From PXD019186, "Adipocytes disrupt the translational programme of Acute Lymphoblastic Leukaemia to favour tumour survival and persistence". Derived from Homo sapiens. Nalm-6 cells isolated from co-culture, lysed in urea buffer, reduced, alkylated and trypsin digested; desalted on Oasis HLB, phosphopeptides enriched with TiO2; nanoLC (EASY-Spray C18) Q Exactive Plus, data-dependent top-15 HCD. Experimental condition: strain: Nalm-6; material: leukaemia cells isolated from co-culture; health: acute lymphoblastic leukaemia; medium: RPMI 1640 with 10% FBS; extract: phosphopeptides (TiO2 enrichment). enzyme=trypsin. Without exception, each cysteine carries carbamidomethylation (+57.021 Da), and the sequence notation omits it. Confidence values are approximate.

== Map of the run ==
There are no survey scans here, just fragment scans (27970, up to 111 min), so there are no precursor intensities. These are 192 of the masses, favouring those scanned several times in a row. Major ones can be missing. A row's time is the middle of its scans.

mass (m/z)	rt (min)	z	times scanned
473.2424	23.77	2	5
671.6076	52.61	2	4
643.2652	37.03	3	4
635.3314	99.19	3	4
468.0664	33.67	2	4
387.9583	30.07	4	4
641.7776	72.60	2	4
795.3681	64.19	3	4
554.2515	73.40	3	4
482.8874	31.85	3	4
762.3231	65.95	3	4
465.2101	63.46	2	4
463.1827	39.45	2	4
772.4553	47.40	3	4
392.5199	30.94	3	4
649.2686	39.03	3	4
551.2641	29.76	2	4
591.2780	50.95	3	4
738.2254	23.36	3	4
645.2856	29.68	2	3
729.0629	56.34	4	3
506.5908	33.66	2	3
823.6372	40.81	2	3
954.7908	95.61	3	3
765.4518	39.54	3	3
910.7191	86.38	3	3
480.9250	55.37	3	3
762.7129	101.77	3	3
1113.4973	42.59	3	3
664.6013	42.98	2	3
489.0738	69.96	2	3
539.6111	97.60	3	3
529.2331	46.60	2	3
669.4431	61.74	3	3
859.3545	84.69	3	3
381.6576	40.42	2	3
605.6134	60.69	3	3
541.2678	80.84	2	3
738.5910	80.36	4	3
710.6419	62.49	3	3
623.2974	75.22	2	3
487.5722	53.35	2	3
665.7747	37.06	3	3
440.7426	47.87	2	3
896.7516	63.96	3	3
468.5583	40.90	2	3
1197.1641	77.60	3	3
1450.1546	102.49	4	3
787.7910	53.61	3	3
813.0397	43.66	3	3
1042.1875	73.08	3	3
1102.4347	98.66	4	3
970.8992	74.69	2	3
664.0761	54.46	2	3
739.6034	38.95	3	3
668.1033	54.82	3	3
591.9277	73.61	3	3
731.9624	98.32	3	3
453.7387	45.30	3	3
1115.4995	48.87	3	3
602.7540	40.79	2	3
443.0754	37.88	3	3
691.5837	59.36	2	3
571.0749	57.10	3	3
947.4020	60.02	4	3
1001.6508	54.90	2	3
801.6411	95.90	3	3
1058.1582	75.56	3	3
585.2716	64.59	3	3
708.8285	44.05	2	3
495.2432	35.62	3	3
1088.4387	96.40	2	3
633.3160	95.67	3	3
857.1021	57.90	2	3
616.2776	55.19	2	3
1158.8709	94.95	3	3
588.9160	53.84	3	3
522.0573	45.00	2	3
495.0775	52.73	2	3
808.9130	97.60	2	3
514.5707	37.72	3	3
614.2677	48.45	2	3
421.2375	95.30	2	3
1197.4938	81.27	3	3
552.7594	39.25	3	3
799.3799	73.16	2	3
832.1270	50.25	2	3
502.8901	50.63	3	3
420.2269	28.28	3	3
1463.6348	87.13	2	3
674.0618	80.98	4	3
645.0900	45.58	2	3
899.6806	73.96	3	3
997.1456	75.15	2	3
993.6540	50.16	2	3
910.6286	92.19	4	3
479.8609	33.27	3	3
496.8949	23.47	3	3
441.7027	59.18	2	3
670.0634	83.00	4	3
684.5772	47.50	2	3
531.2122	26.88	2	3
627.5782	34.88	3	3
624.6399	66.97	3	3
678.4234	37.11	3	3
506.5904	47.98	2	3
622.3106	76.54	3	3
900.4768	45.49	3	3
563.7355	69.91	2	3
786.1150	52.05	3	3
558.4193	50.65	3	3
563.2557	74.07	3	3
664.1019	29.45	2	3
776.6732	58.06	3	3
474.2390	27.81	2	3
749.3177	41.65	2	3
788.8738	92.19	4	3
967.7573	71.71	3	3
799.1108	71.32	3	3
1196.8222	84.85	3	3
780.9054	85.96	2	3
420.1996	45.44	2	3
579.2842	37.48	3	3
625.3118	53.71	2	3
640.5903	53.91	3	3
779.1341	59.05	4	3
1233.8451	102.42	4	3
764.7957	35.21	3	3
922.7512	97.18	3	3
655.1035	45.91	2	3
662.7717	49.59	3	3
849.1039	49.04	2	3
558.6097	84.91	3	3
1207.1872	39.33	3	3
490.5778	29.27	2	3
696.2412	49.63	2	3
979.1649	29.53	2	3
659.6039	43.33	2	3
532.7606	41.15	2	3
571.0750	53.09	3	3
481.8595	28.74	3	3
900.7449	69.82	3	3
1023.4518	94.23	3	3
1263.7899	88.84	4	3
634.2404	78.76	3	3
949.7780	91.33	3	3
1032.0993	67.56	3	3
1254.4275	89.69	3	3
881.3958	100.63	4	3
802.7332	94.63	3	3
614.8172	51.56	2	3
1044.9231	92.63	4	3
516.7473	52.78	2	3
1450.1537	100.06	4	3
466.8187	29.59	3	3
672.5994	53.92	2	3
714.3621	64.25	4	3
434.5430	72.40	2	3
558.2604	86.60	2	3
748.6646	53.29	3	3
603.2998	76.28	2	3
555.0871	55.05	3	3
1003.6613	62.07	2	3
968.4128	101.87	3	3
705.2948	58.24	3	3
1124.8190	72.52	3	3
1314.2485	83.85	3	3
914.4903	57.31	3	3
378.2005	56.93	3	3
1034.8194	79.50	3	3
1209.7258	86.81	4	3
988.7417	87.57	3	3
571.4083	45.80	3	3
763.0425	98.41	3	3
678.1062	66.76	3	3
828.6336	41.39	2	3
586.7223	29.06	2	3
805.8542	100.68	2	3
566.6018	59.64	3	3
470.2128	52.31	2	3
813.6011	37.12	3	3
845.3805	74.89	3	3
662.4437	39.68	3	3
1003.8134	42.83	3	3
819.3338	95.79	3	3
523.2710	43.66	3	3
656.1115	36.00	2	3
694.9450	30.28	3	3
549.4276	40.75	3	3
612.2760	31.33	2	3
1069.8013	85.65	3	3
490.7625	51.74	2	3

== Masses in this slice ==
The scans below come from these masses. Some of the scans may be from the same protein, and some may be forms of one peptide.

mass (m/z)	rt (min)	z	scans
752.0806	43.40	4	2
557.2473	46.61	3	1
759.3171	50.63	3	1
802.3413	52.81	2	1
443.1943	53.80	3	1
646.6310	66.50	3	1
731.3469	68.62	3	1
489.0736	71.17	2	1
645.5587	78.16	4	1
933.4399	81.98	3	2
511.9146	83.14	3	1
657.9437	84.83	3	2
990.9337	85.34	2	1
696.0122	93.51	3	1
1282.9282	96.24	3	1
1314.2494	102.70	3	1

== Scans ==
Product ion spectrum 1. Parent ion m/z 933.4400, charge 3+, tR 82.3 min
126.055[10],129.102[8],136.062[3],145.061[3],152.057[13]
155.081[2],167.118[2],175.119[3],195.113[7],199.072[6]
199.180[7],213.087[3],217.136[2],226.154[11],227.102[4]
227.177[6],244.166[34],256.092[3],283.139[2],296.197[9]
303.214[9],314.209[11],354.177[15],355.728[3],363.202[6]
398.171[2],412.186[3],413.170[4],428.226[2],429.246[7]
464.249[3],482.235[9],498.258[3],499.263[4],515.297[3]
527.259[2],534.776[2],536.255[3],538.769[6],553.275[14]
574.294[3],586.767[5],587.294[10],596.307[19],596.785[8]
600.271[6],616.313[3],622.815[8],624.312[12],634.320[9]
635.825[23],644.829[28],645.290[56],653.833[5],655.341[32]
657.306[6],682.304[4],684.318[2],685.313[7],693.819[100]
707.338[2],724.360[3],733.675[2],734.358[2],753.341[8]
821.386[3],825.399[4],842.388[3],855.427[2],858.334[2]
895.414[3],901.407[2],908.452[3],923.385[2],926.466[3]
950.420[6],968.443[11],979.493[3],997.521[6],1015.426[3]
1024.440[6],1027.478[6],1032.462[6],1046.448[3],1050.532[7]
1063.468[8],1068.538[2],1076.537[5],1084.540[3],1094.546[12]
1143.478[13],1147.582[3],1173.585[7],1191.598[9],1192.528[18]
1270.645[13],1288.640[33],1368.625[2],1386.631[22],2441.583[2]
Rank 1: LLSMPGAQGAAAAGSEPPPATTS(ph)PEGQPK 0.90 / LLSMPGAQGAAAAGSEPPPATT(ph)SPEGQPK 0.10
Localization is not certain.
Identified fragments (top candidate): {"693.819": "y13²⁺", "645.290": "y12²⁺", "244.166": "y2", "1288.640": "y13-H3PO4", "655.341": "y6", "644.829": "y13-H3PO4²⁺", "1386.631": "y13", "596.307": "y12-H3PO4²⁺", "1192.528": "y11", "354.177": "internal PGAQ", "1094.546": "y11-H3PO4", "226.154": "y2-H2O", "314.209": "b3", "296.197": "b3-H2O", "1191.598": "y12-H3PO4", "482.235": "internal PGAQGA", "129.102": "y1-H2O", "429.246": "y4", "195.113": "internal PP", "1050.532": "b12-H2O", "685.313": "y13-NH3²⁺", "199.180": "a2", "363.202": "internal PPPA", "997.521": "b11", "227.177": "b2", "1024.440": "y9", "227.102": "internal EP", "825.399": "y8-H3PO4", "979.493": "b11-H2O", "724.360": "y7-H3PO4", "412.186": "internal PEGQ", "926.466": "b10", "464.249": "internal PPPAT", "145.061": "internal GS", "908.452": "b10-H2O", "901.407": "y18²⁺", "1068.538": "b12", "167.118": "internal PP-CO", "155.081": "internal PG", "1368.625": "y13-H2O", "923.385": "y8", "283.139": "internal GQP", "855.427": "b9"}

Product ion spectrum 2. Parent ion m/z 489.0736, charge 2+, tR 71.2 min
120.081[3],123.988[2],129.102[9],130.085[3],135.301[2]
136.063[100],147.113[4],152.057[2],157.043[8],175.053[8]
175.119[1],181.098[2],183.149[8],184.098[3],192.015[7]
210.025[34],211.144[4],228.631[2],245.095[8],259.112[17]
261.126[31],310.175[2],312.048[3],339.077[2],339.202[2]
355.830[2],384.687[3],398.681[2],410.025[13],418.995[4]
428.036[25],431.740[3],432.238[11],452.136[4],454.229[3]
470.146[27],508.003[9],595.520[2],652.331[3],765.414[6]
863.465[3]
Rank 1: unknown

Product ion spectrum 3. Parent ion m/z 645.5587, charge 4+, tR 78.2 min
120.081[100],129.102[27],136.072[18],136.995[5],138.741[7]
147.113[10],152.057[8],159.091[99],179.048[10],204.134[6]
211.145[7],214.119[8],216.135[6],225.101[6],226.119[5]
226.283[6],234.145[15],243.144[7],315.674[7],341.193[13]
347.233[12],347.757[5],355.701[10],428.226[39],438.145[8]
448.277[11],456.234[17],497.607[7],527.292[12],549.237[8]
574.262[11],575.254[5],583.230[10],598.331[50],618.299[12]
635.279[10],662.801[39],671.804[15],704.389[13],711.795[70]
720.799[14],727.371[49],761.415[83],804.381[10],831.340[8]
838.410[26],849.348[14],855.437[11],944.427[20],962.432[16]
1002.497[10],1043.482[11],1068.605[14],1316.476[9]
Rank 1: GAWGNNMNSGLNKS(ph)PPLGGAQTISK 0.75 / GAWGNNMNS(ph)GLNKSPPLGGAQTISK 0.15
Localization is not certain.
Identified fragments (top candidate): {"159.091": "imm(W)", "761.415": "y8", "129.102": "y1-H2O", "234.145": "y2", "1068.605": "y11", "704.389": "y7", "618.299": "y12²⁺", "347.233": "y3", "448.277": "y4", "804.381": "b16-H3PO4²⁺", "147.113": "y1", "583.230": "b6-NH3", "315.674": "y6-NH3²⁺", "216.135": "y2-H2O"}

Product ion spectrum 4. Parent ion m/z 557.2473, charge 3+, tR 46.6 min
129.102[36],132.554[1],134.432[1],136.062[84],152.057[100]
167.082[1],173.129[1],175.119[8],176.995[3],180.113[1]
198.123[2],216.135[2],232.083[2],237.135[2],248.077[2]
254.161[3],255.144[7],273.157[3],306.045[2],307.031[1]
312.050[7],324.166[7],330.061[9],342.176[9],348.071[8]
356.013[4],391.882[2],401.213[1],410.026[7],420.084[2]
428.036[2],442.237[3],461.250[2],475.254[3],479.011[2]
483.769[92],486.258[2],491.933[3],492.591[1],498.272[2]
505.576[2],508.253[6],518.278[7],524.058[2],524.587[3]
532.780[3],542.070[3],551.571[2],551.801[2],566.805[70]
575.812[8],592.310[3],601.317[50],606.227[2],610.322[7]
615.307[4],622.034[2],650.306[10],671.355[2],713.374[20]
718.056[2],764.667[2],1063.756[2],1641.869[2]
Rank 1: GSKS(ph)PS(ph)PRPNMPVR 0.85
Identified fragments: {"483.769": "y8²⁺", "566.805": "y10-H3PO4²⁺", "713.374": "y6", "650.306": "y11-H3PO4²⁺", "342.176": "b4-H3PO4", "175.119": "y1", "518.278": "y9-H3PO4²⁺", "255.144": "b3-H2O", "273.157": "b3", "524.587": "precursor-H3PO4³⁺", "475.254": "y8-NH3²⁺", "606.227": "b6-H3PO4", "551.571": "precursor-NH3³⁺"}

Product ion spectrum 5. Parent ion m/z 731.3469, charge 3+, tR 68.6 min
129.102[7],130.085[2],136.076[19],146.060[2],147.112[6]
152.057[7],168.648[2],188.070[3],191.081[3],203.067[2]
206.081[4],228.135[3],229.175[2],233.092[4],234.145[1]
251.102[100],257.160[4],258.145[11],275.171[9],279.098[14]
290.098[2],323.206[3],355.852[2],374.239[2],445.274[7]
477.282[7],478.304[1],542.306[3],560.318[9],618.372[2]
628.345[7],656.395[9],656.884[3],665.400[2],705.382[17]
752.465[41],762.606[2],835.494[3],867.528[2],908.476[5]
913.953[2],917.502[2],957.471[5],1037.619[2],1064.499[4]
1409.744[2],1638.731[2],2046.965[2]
Rank 1: DYSDSTNPGPPKT(ph)PPIAVQK 0.99
Identified fragments: {"251.102": "a2", "752.465": "y7", "136.076": "imm(Y)", "705.382": "y13²⁺", "279.098": "b2", "258.145": "y2-NH3", "275.171": "y2", "656.395": "y13-H3PO4²⁺", "129.102": "y1-H2O", "445.274": "y4", "628.345": "y11²⁺", "477.282": "internal PGPPK", "147.112": "y1", "957.471": "y18²⁺", "908.476": "y18-H3PO4²⁺", "257.160": "y2-H2O", "835.494": "y8-H3PO4", "323.206": "internal PPK", "228.135": "internal VQ", "913.953": "y17²⁺", "203.067": "internal SD", "374.239": "y3", "1409.744": "y13", "290.098": "internal SDS", "130.085": "y1-NH3", "478.304": "internal PPIAV"}

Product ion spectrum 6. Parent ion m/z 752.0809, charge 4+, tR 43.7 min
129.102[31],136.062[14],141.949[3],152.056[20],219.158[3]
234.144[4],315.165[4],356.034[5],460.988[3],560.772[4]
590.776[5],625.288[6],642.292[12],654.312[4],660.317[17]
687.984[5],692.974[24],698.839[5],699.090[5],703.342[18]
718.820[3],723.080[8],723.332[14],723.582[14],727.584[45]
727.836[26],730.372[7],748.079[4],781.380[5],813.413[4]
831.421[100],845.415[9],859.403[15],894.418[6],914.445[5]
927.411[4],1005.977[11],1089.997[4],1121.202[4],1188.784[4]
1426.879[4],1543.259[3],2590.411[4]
Rank 1: KADTEGKS(ph)PSHSSSNRPFT(ph)PPTSTGGSK 0.70 / KADTEGKS(ph)PSHSSS(ph)NRPFTPPTSTGGSK 0.05 / KADTEGKS(ph)PSHSS(ph)SNRPFTPPTSTGGSK 0.05 / KADTEGKS(ph)PSHS(ph)SSNRPFTPPTSTGGSK 0.05
Localization is not certain.
Identified fragments (top candidate): {"831.421": "y9", "727.584": "precursor-H3PO4⁴⁺", "129.102": "y1-H2O", "727.836": "precursor-H3PO4⁴⁺ M+1", "642.292": "y18³⁺", "1005.977": "y20-H3PO4²⁺", "845.415": "y17-H3PO4²⁺", "730.372": "b7", "894.418": "y17²⁺", "914.445": "y10-H3PO4", "813.413": "y9-H2O", "315.165": "b3", "560.772": "b11-H3PO4²⁺", "234.144": "y2"}

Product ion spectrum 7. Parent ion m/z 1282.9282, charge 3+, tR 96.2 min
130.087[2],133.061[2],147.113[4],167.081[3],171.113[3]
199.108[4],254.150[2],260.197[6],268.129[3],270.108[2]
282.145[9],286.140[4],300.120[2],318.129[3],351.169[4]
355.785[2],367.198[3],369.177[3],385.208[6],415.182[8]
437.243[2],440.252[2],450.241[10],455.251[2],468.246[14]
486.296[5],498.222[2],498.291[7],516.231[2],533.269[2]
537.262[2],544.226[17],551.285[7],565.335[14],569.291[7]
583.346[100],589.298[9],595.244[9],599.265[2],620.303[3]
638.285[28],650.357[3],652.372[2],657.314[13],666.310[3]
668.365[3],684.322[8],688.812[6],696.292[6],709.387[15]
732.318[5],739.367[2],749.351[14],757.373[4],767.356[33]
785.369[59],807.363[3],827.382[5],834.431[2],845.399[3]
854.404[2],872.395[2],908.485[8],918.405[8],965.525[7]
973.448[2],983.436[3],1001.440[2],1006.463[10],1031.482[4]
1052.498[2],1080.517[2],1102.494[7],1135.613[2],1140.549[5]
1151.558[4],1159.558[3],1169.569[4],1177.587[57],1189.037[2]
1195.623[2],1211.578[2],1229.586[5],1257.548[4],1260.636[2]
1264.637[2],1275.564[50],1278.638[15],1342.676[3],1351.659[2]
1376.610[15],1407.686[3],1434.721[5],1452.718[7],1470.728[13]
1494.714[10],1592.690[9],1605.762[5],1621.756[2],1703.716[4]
Rank 1: TDTPPSSVPTSVISTPSTEEIQSETPGDAQGS(ph)PPELK 0.99
Identified fragments: {"583.346": "y5", "785.369": "b8", "1177.587": "y12-H3PO4", "1275.564": "y12", "767.356": "b8-H2O", "638.285": "y12²⁺", "544.226": "internal PSTEE", "1376.610": "y13", "1278.638": "y13-H3PO4", "709.387": "y7-H3PO4", "468.246": "internal PPSSV", "565.335": "y5-H2O", "1470.728": "b15", "657.314": "internal PSTEEI", "1006.463": "y9", "1494.714": "y15-H3PO4", "1592.690": "y15", "282.145": "internal PPS", "589.298": "y12-H3PO4²⁺", "908.485": "y9-H3PO4", "918.405": "y8-NH3", "415.182": "b4", "569.291": "internal PSSVPT", "498.291": "internal PTSVI", "1452.718": "b15-H2O", "688.812": "y13²⁺", "385.208": "internal SVPT", "260.197": "y2", "486.296": "y4", "147.113": "y1", "199.108": "internal TP", "286.140": "internal PTS", "1151.558": "b12-H2O", "1703.716": "y16-NH3", "757.373": "a8", "1169.569": "b12", "1257.548": "y12-H2O", "807.363": "y7", "369.177": "internal PPSS", "268.129": "internal PTS-H2O", "171.113": "internal TP-CO", "1407.686": "y14-H3PO4", "318.129": "b3", "652.372": "y6-H3PO4", "1351.659": "b14-H2O", "599.265": "b6", "1264.637": "b13-H2O", "300.120": "b3-H2O", "1052.498": "b11-H2O", "270.108": "internal PGD", "1189.037": "y22²⁺", "130.087": "y1-NH3"}

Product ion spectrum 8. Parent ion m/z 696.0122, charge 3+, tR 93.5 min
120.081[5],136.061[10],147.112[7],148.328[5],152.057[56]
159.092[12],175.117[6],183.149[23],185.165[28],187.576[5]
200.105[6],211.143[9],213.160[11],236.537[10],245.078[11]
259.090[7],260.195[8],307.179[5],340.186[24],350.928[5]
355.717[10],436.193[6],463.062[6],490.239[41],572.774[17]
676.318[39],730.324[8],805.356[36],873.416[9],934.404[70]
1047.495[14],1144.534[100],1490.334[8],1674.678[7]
Rank 1: LVANDSQLTPLEEWSNNR 0.90
Identified fragments: {"1144.534": "y9", "934.404": "y7", "490.239": "y4", "676.318": "y5", "805.356": "y6", "185.165": "a2", "340.186": "internal PLE", "183.149": "internal PL-CO", "572.774": "y9²⁺", "1047.495": "y8", "159.092": "imm(W)", "213.160": "b2", "211.143": "internal PL", "175.117": "y1"}

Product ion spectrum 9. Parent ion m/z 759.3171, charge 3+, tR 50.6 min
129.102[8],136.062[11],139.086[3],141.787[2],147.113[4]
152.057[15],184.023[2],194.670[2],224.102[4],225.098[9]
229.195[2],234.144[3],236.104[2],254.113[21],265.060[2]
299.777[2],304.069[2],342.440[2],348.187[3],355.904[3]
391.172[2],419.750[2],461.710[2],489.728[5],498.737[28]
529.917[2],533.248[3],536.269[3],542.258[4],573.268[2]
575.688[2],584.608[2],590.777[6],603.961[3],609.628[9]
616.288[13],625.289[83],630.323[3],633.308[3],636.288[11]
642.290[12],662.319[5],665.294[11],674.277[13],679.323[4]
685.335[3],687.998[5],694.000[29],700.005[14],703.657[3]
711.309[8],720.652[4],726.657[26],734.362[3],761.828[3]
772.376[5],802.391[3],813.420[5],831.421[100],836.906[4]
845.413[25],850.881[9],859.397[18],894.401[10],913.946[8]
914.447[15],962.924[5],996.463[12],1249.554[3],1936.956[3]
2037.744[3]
Rank 1: S(ph)PSHSSSNRPFT(ph)PPTSTGGSK 0.90 / SPS(ph)HSSSNRPFT(ph)PPTSTGGSK 0.05
Localization is not certain.
Identified fragments (top candidate): {"831.421": "y9", "726.657": "precursor-H3PO4³⁺", "845.413": "y17-H3PO4²⁺", "254.113": "b3-H3PO4", "914.447": "y10-H3PO4", "674.277": "b12-H3PO4²⁺", "642.290": "y18³⁺", "894.401": "y17²⁺", "850.881": "y16²⁺", "913.946": "y18-H3PO4²⁺", "129.102": "y1-H2O", "962.924": "y18²⁺", "813.420": "y9-H2O", "147.113": "y1", "348.187": "y4", "734.362": "y8", "234.144": "y2", "536.269": "y6", "391.172": "b4-H3PO4", "461.710": "b9-H3PO4²⁺", "265.060": "b2"}

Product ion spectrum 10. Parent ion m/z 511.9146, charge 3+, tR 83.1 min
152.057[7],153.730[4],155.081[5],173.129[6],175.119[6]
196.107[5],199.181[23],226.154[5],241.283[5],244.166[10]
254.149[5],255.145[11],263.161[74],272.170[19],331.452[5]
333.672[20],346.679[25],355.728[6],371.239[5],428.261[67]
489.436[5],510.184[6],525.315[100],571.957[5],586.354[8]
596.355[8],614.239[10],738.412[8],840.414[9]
Rank 1: ILNDLS(ph)SDAPGVPR 0.50 / ILNDLSS(ph)DAPGVPR 0.35
Localization is not certain.
Identified fragments (top candidate): {"525.315": "y5", "263.161": "y5²⁺", "428.261": "y4", "199.181": "a2", "272.170": "y2", "255.145": "y2-NH3", "840.414": "b8-H3PO4", "596.355": "y6", "175.119": "y1", "155.081": "internal PG", "371.239": "y3", "254.149": "internal PGV"}

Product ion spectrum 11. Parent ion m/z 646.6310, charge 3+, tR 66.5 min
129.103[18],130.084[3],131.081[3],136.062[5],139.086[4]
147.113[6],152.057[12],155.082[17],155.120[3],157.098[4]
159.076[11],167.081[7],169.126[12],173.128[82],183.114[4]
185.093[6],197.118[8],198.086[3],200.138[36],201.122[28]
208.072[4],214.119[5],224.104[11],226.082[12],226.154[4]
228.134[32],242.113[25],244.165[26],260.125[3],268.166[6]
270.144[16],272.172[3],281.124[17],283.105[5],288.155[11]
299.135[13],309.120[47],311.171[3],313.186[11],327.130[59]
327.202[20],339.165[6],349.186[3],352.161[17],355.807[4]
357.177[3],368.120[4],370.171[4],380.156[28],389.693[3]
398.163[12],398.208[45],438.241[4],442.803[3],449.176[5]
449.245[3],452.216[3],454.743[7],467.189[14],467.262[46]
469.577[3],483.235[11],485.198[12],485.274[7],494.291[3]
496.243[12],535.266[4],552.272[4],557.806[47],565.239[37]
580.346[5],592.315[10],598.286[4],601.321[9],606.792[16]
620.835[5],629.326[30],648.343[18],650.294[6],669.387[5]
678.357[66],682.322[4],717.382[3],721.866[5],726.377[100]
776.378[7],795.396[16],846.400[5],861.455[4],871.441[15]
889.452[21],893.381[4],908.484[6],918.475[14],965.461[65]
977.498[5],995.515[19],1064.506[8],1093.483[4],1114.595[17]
Rank 1: (pyro)-QNTASPGSPVNSHLPGS(ph)PK 0.99
Identified fragments: {"678.357": "y14-H3PO4²⁺", "327.130": "b3", "309.120": "b3-H2O", "557.806": "y11-H3PO4²⁺", "467.262": "y5-H3PO4", "565.239": "y5", "380.156": "b4-H2O", "244.165": "y2", "242.113": "internal SPG", "129.103": "y1-H2O", "648.343": "internal PVNSHL", "1114.595": "y11-H3PO4", "606.792": "y11²⁺", "467.189": "b5-H2O", "918.475": "y9-H3PO4", "299.135": "a3", "485.198": "b5", "226.082": "b2", "398.163": "b4", "224.104": "internal SPG-H2O", "313.186": "y3-H3PO4", "601.321": "y12-H3PO4²⁺", "147.113": "y1", "339.165": "internal PGSP", "268.166": "internal LPG", "721.866": "y15-H3PO4²⁺", "580.346": "y6-H3PO4", "226.154": "y2-H2O", "157.098": "y3-H3PO4²⁺", "370.171": "a4", "535.266": "internal PVNSH", "208.072": "b2-H2O", "260.125": "internal TAS", "311.171": "internal PVN", "357.177": "internal TASP", "198.086": "a2"}

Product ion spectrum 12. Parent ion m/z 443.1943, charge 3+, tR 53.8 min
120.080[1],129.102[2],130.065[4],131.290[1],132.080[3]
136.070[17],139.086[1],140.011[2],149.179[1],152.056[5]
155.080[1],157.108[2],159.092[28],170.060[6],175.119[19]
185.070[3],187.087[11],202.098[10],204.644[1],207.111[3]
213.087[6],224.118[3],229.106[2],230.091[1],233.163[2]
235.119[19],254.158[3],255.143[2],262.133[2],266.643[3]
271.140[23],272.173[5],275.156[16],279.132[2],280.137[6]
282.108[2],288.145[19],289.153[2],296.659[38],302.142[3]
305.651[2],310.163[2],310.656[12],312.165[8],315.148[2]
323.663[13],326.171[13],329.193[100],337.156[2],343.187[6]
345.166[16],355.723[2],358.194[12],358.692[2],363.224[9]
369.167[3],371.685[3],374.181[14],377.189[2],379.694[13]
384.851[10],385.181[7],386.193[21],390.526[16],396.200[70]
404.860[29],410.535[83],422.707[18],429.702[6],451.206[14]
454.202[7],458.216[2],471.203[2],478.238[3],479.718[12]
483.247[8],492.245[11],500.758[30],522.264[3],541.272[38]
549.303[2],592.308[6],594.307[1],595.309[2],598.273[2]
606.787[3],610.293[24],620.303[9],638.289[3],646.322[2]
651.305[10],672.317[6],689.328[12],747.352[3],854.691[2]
Rank 1: unknown

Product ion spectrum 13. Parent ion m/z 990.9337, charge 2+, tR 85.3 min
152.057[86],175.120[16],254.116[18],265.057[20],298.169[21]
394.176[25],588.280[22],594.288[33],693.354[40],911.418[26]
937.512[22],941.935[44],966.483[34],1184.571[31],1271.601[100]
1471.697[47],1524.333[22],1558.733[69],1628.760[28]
Rank 1: S(ph)PSASSLSSMSSVASSVSSR 0.85
Identified fragments: {"1271.601": "y13", "1558.733": "y16", "1471.697": "y15", "941.935": "precursor-H3PO4²⁺", "693.354": "y7", "966.483": "y10", "1184.571": "y12", "265.057": "b2", "254.116": "b3-H3PO4", "175.120": "y1"}

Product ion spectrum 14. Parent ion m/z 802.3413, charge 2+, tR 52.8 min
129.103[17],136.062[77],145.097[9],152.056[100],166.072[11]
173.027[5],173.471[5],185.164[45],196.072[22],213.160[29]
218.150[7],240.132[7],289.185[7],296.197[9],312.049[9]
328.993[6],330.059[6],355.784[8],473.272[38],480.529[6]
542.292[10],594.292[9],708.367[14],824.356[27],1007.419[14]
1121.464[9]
Rank 1: VLTANS(ph)NPSS(ph)PSAAK 0.95
Identified fragments: {"185.164": "a2", "473.272": "y5", "213.160": "b2", "824.356": "y8", "129.103": "y1-H2O", "1007.419": "y10-H3PO4", "542.292": "y6-H3PO4", "296.197": "b3-H2O", "1121.464": "y11-H3PO4", "218.150": "y2", "289.185": "y3"}

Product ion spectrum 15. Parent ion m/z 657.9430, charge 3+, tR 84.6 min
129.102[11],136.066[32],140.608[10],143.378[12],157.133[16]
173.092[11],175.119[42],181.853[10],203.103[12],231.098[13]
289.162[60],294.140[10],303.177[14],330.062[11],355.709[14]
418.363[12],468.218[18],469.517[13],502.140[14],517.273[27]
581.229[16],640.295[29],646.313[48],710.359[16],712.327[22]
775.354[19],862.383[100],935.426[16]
Rank 1: TES(ph)PATAAETASEELDNR 0.80 / TESPATAAET(ph)ASEELDNR 0.10 / TESPAT(ph)AAETASEELDNR 0.10
Localization is not certain.
Identified fragments (top candidate): {"862.383": "y7", "289.162": "y2", "646.313": "y5", "175.119": "y1", "640.295": "b7-H3PO4", "517.273": "y4", "775.354": "y6", "231.098": "b2", "203.103": "a2", "173.092": "internal AT"}

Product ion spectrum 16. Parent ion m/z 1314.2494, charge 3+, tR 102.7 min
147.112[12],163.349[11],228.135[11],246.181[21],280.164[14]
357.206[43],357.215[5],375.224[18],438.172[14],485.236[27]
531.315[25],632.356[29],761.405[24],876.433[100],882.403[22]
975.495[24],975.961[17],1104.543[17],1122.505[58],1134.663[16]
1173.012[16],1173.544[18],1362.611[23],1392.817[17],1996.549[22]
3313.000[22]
Rank 1: VQGEAVSNIQENTQTPTVQEES(ph)EEEEVDETGVEVK 0.45 / VQGEAVSNIQENTQTPT(ph)VQEESEEEEVDETGVEVK 0.40 / VQGEAVSNIQENTQT(ph)PTVQEESEEEEVDETGVEVK 0.05
Localization is not certain.
Identified fragments (top candidate): {"876.433": "y8", "1122.505": "y20-H3PO4²⁺", "632.356": "y6", "485.236": "b5", "531.315": "y5", "975.495": "y9", "761.405": "y7", "246.181": "y2", "375.224": "y3", "1104.543": "y10", "147.112": "y1", "228.135": "b2", "357.215": "y3-H2O"}

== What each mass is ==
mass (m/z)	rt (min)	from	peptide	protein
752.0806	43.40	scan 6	KADTEGKS(ph)PSHSSSNRPFT(ph)PPTSTGGSK (site uncertain)	MED1
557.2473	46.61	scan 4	GSKS(ph)PS(ph)PRPNMPVR	YTHDC2
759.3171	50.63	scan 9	S(ph)PSHSSSNRPFT(ph)PPTSTGGSK (site uncertain)	MED1
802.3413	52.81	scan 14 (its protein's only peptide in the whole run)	VLTANS(ph)NPSS(ph)PSAAK	MRGBP (rests on one peptide)
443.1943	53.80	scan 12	unknown	-
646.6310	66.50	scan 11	(pyro)-QNTASPGSPVNSHLPGS(ph)PK	PSD4
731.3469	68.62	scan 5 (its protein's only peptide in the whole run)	DYSDSTNPGPPKT(ph)PPIAVQK	DNTT (rests on one peptide)
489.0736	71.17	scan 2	unknown	-
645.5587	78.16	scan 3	GAWGNNMNSGLNKS(ph)PPLGGAQTISK (site uncertain)	FLI1
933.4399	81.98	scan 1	LLSMPGAQGAAAAGSEPPPATTS(ph)PEGQPK (site uncertain)	EHMT2
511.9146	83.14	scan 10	ILNDLS(ph)SDAPGVPR (site uncertain)	CREB1 (or a close relative)
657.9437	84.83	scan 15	TES(ph)PATAAETASEELDNR (site uncertain)	SMC4
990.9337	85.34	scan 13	S(ph)PSASSLSSMSSVASSVSSR	CLIP1
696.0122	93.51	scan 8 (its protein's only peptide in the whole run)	LVANDSQLTPLEEWSNNR	KNL1 (rests on one peptide)
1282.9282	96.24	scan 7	TDTPPSSVPTSVISTPSTEEIQSETPGDAQGS(ph)PPELK	CHAF1B
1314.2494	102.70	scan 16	VQGEAVSNIQENTQTPTVQEES(ph)EEEEVDETGVEVK (site uncertain)	NACA

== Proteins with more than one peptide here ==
- Scans 6 and 9: 2 peptides of Mediator of RNA polymerase II transcription subunit 1 (MED1, Q15648). These scans cover residues 1014-1041 of its 1581 residues.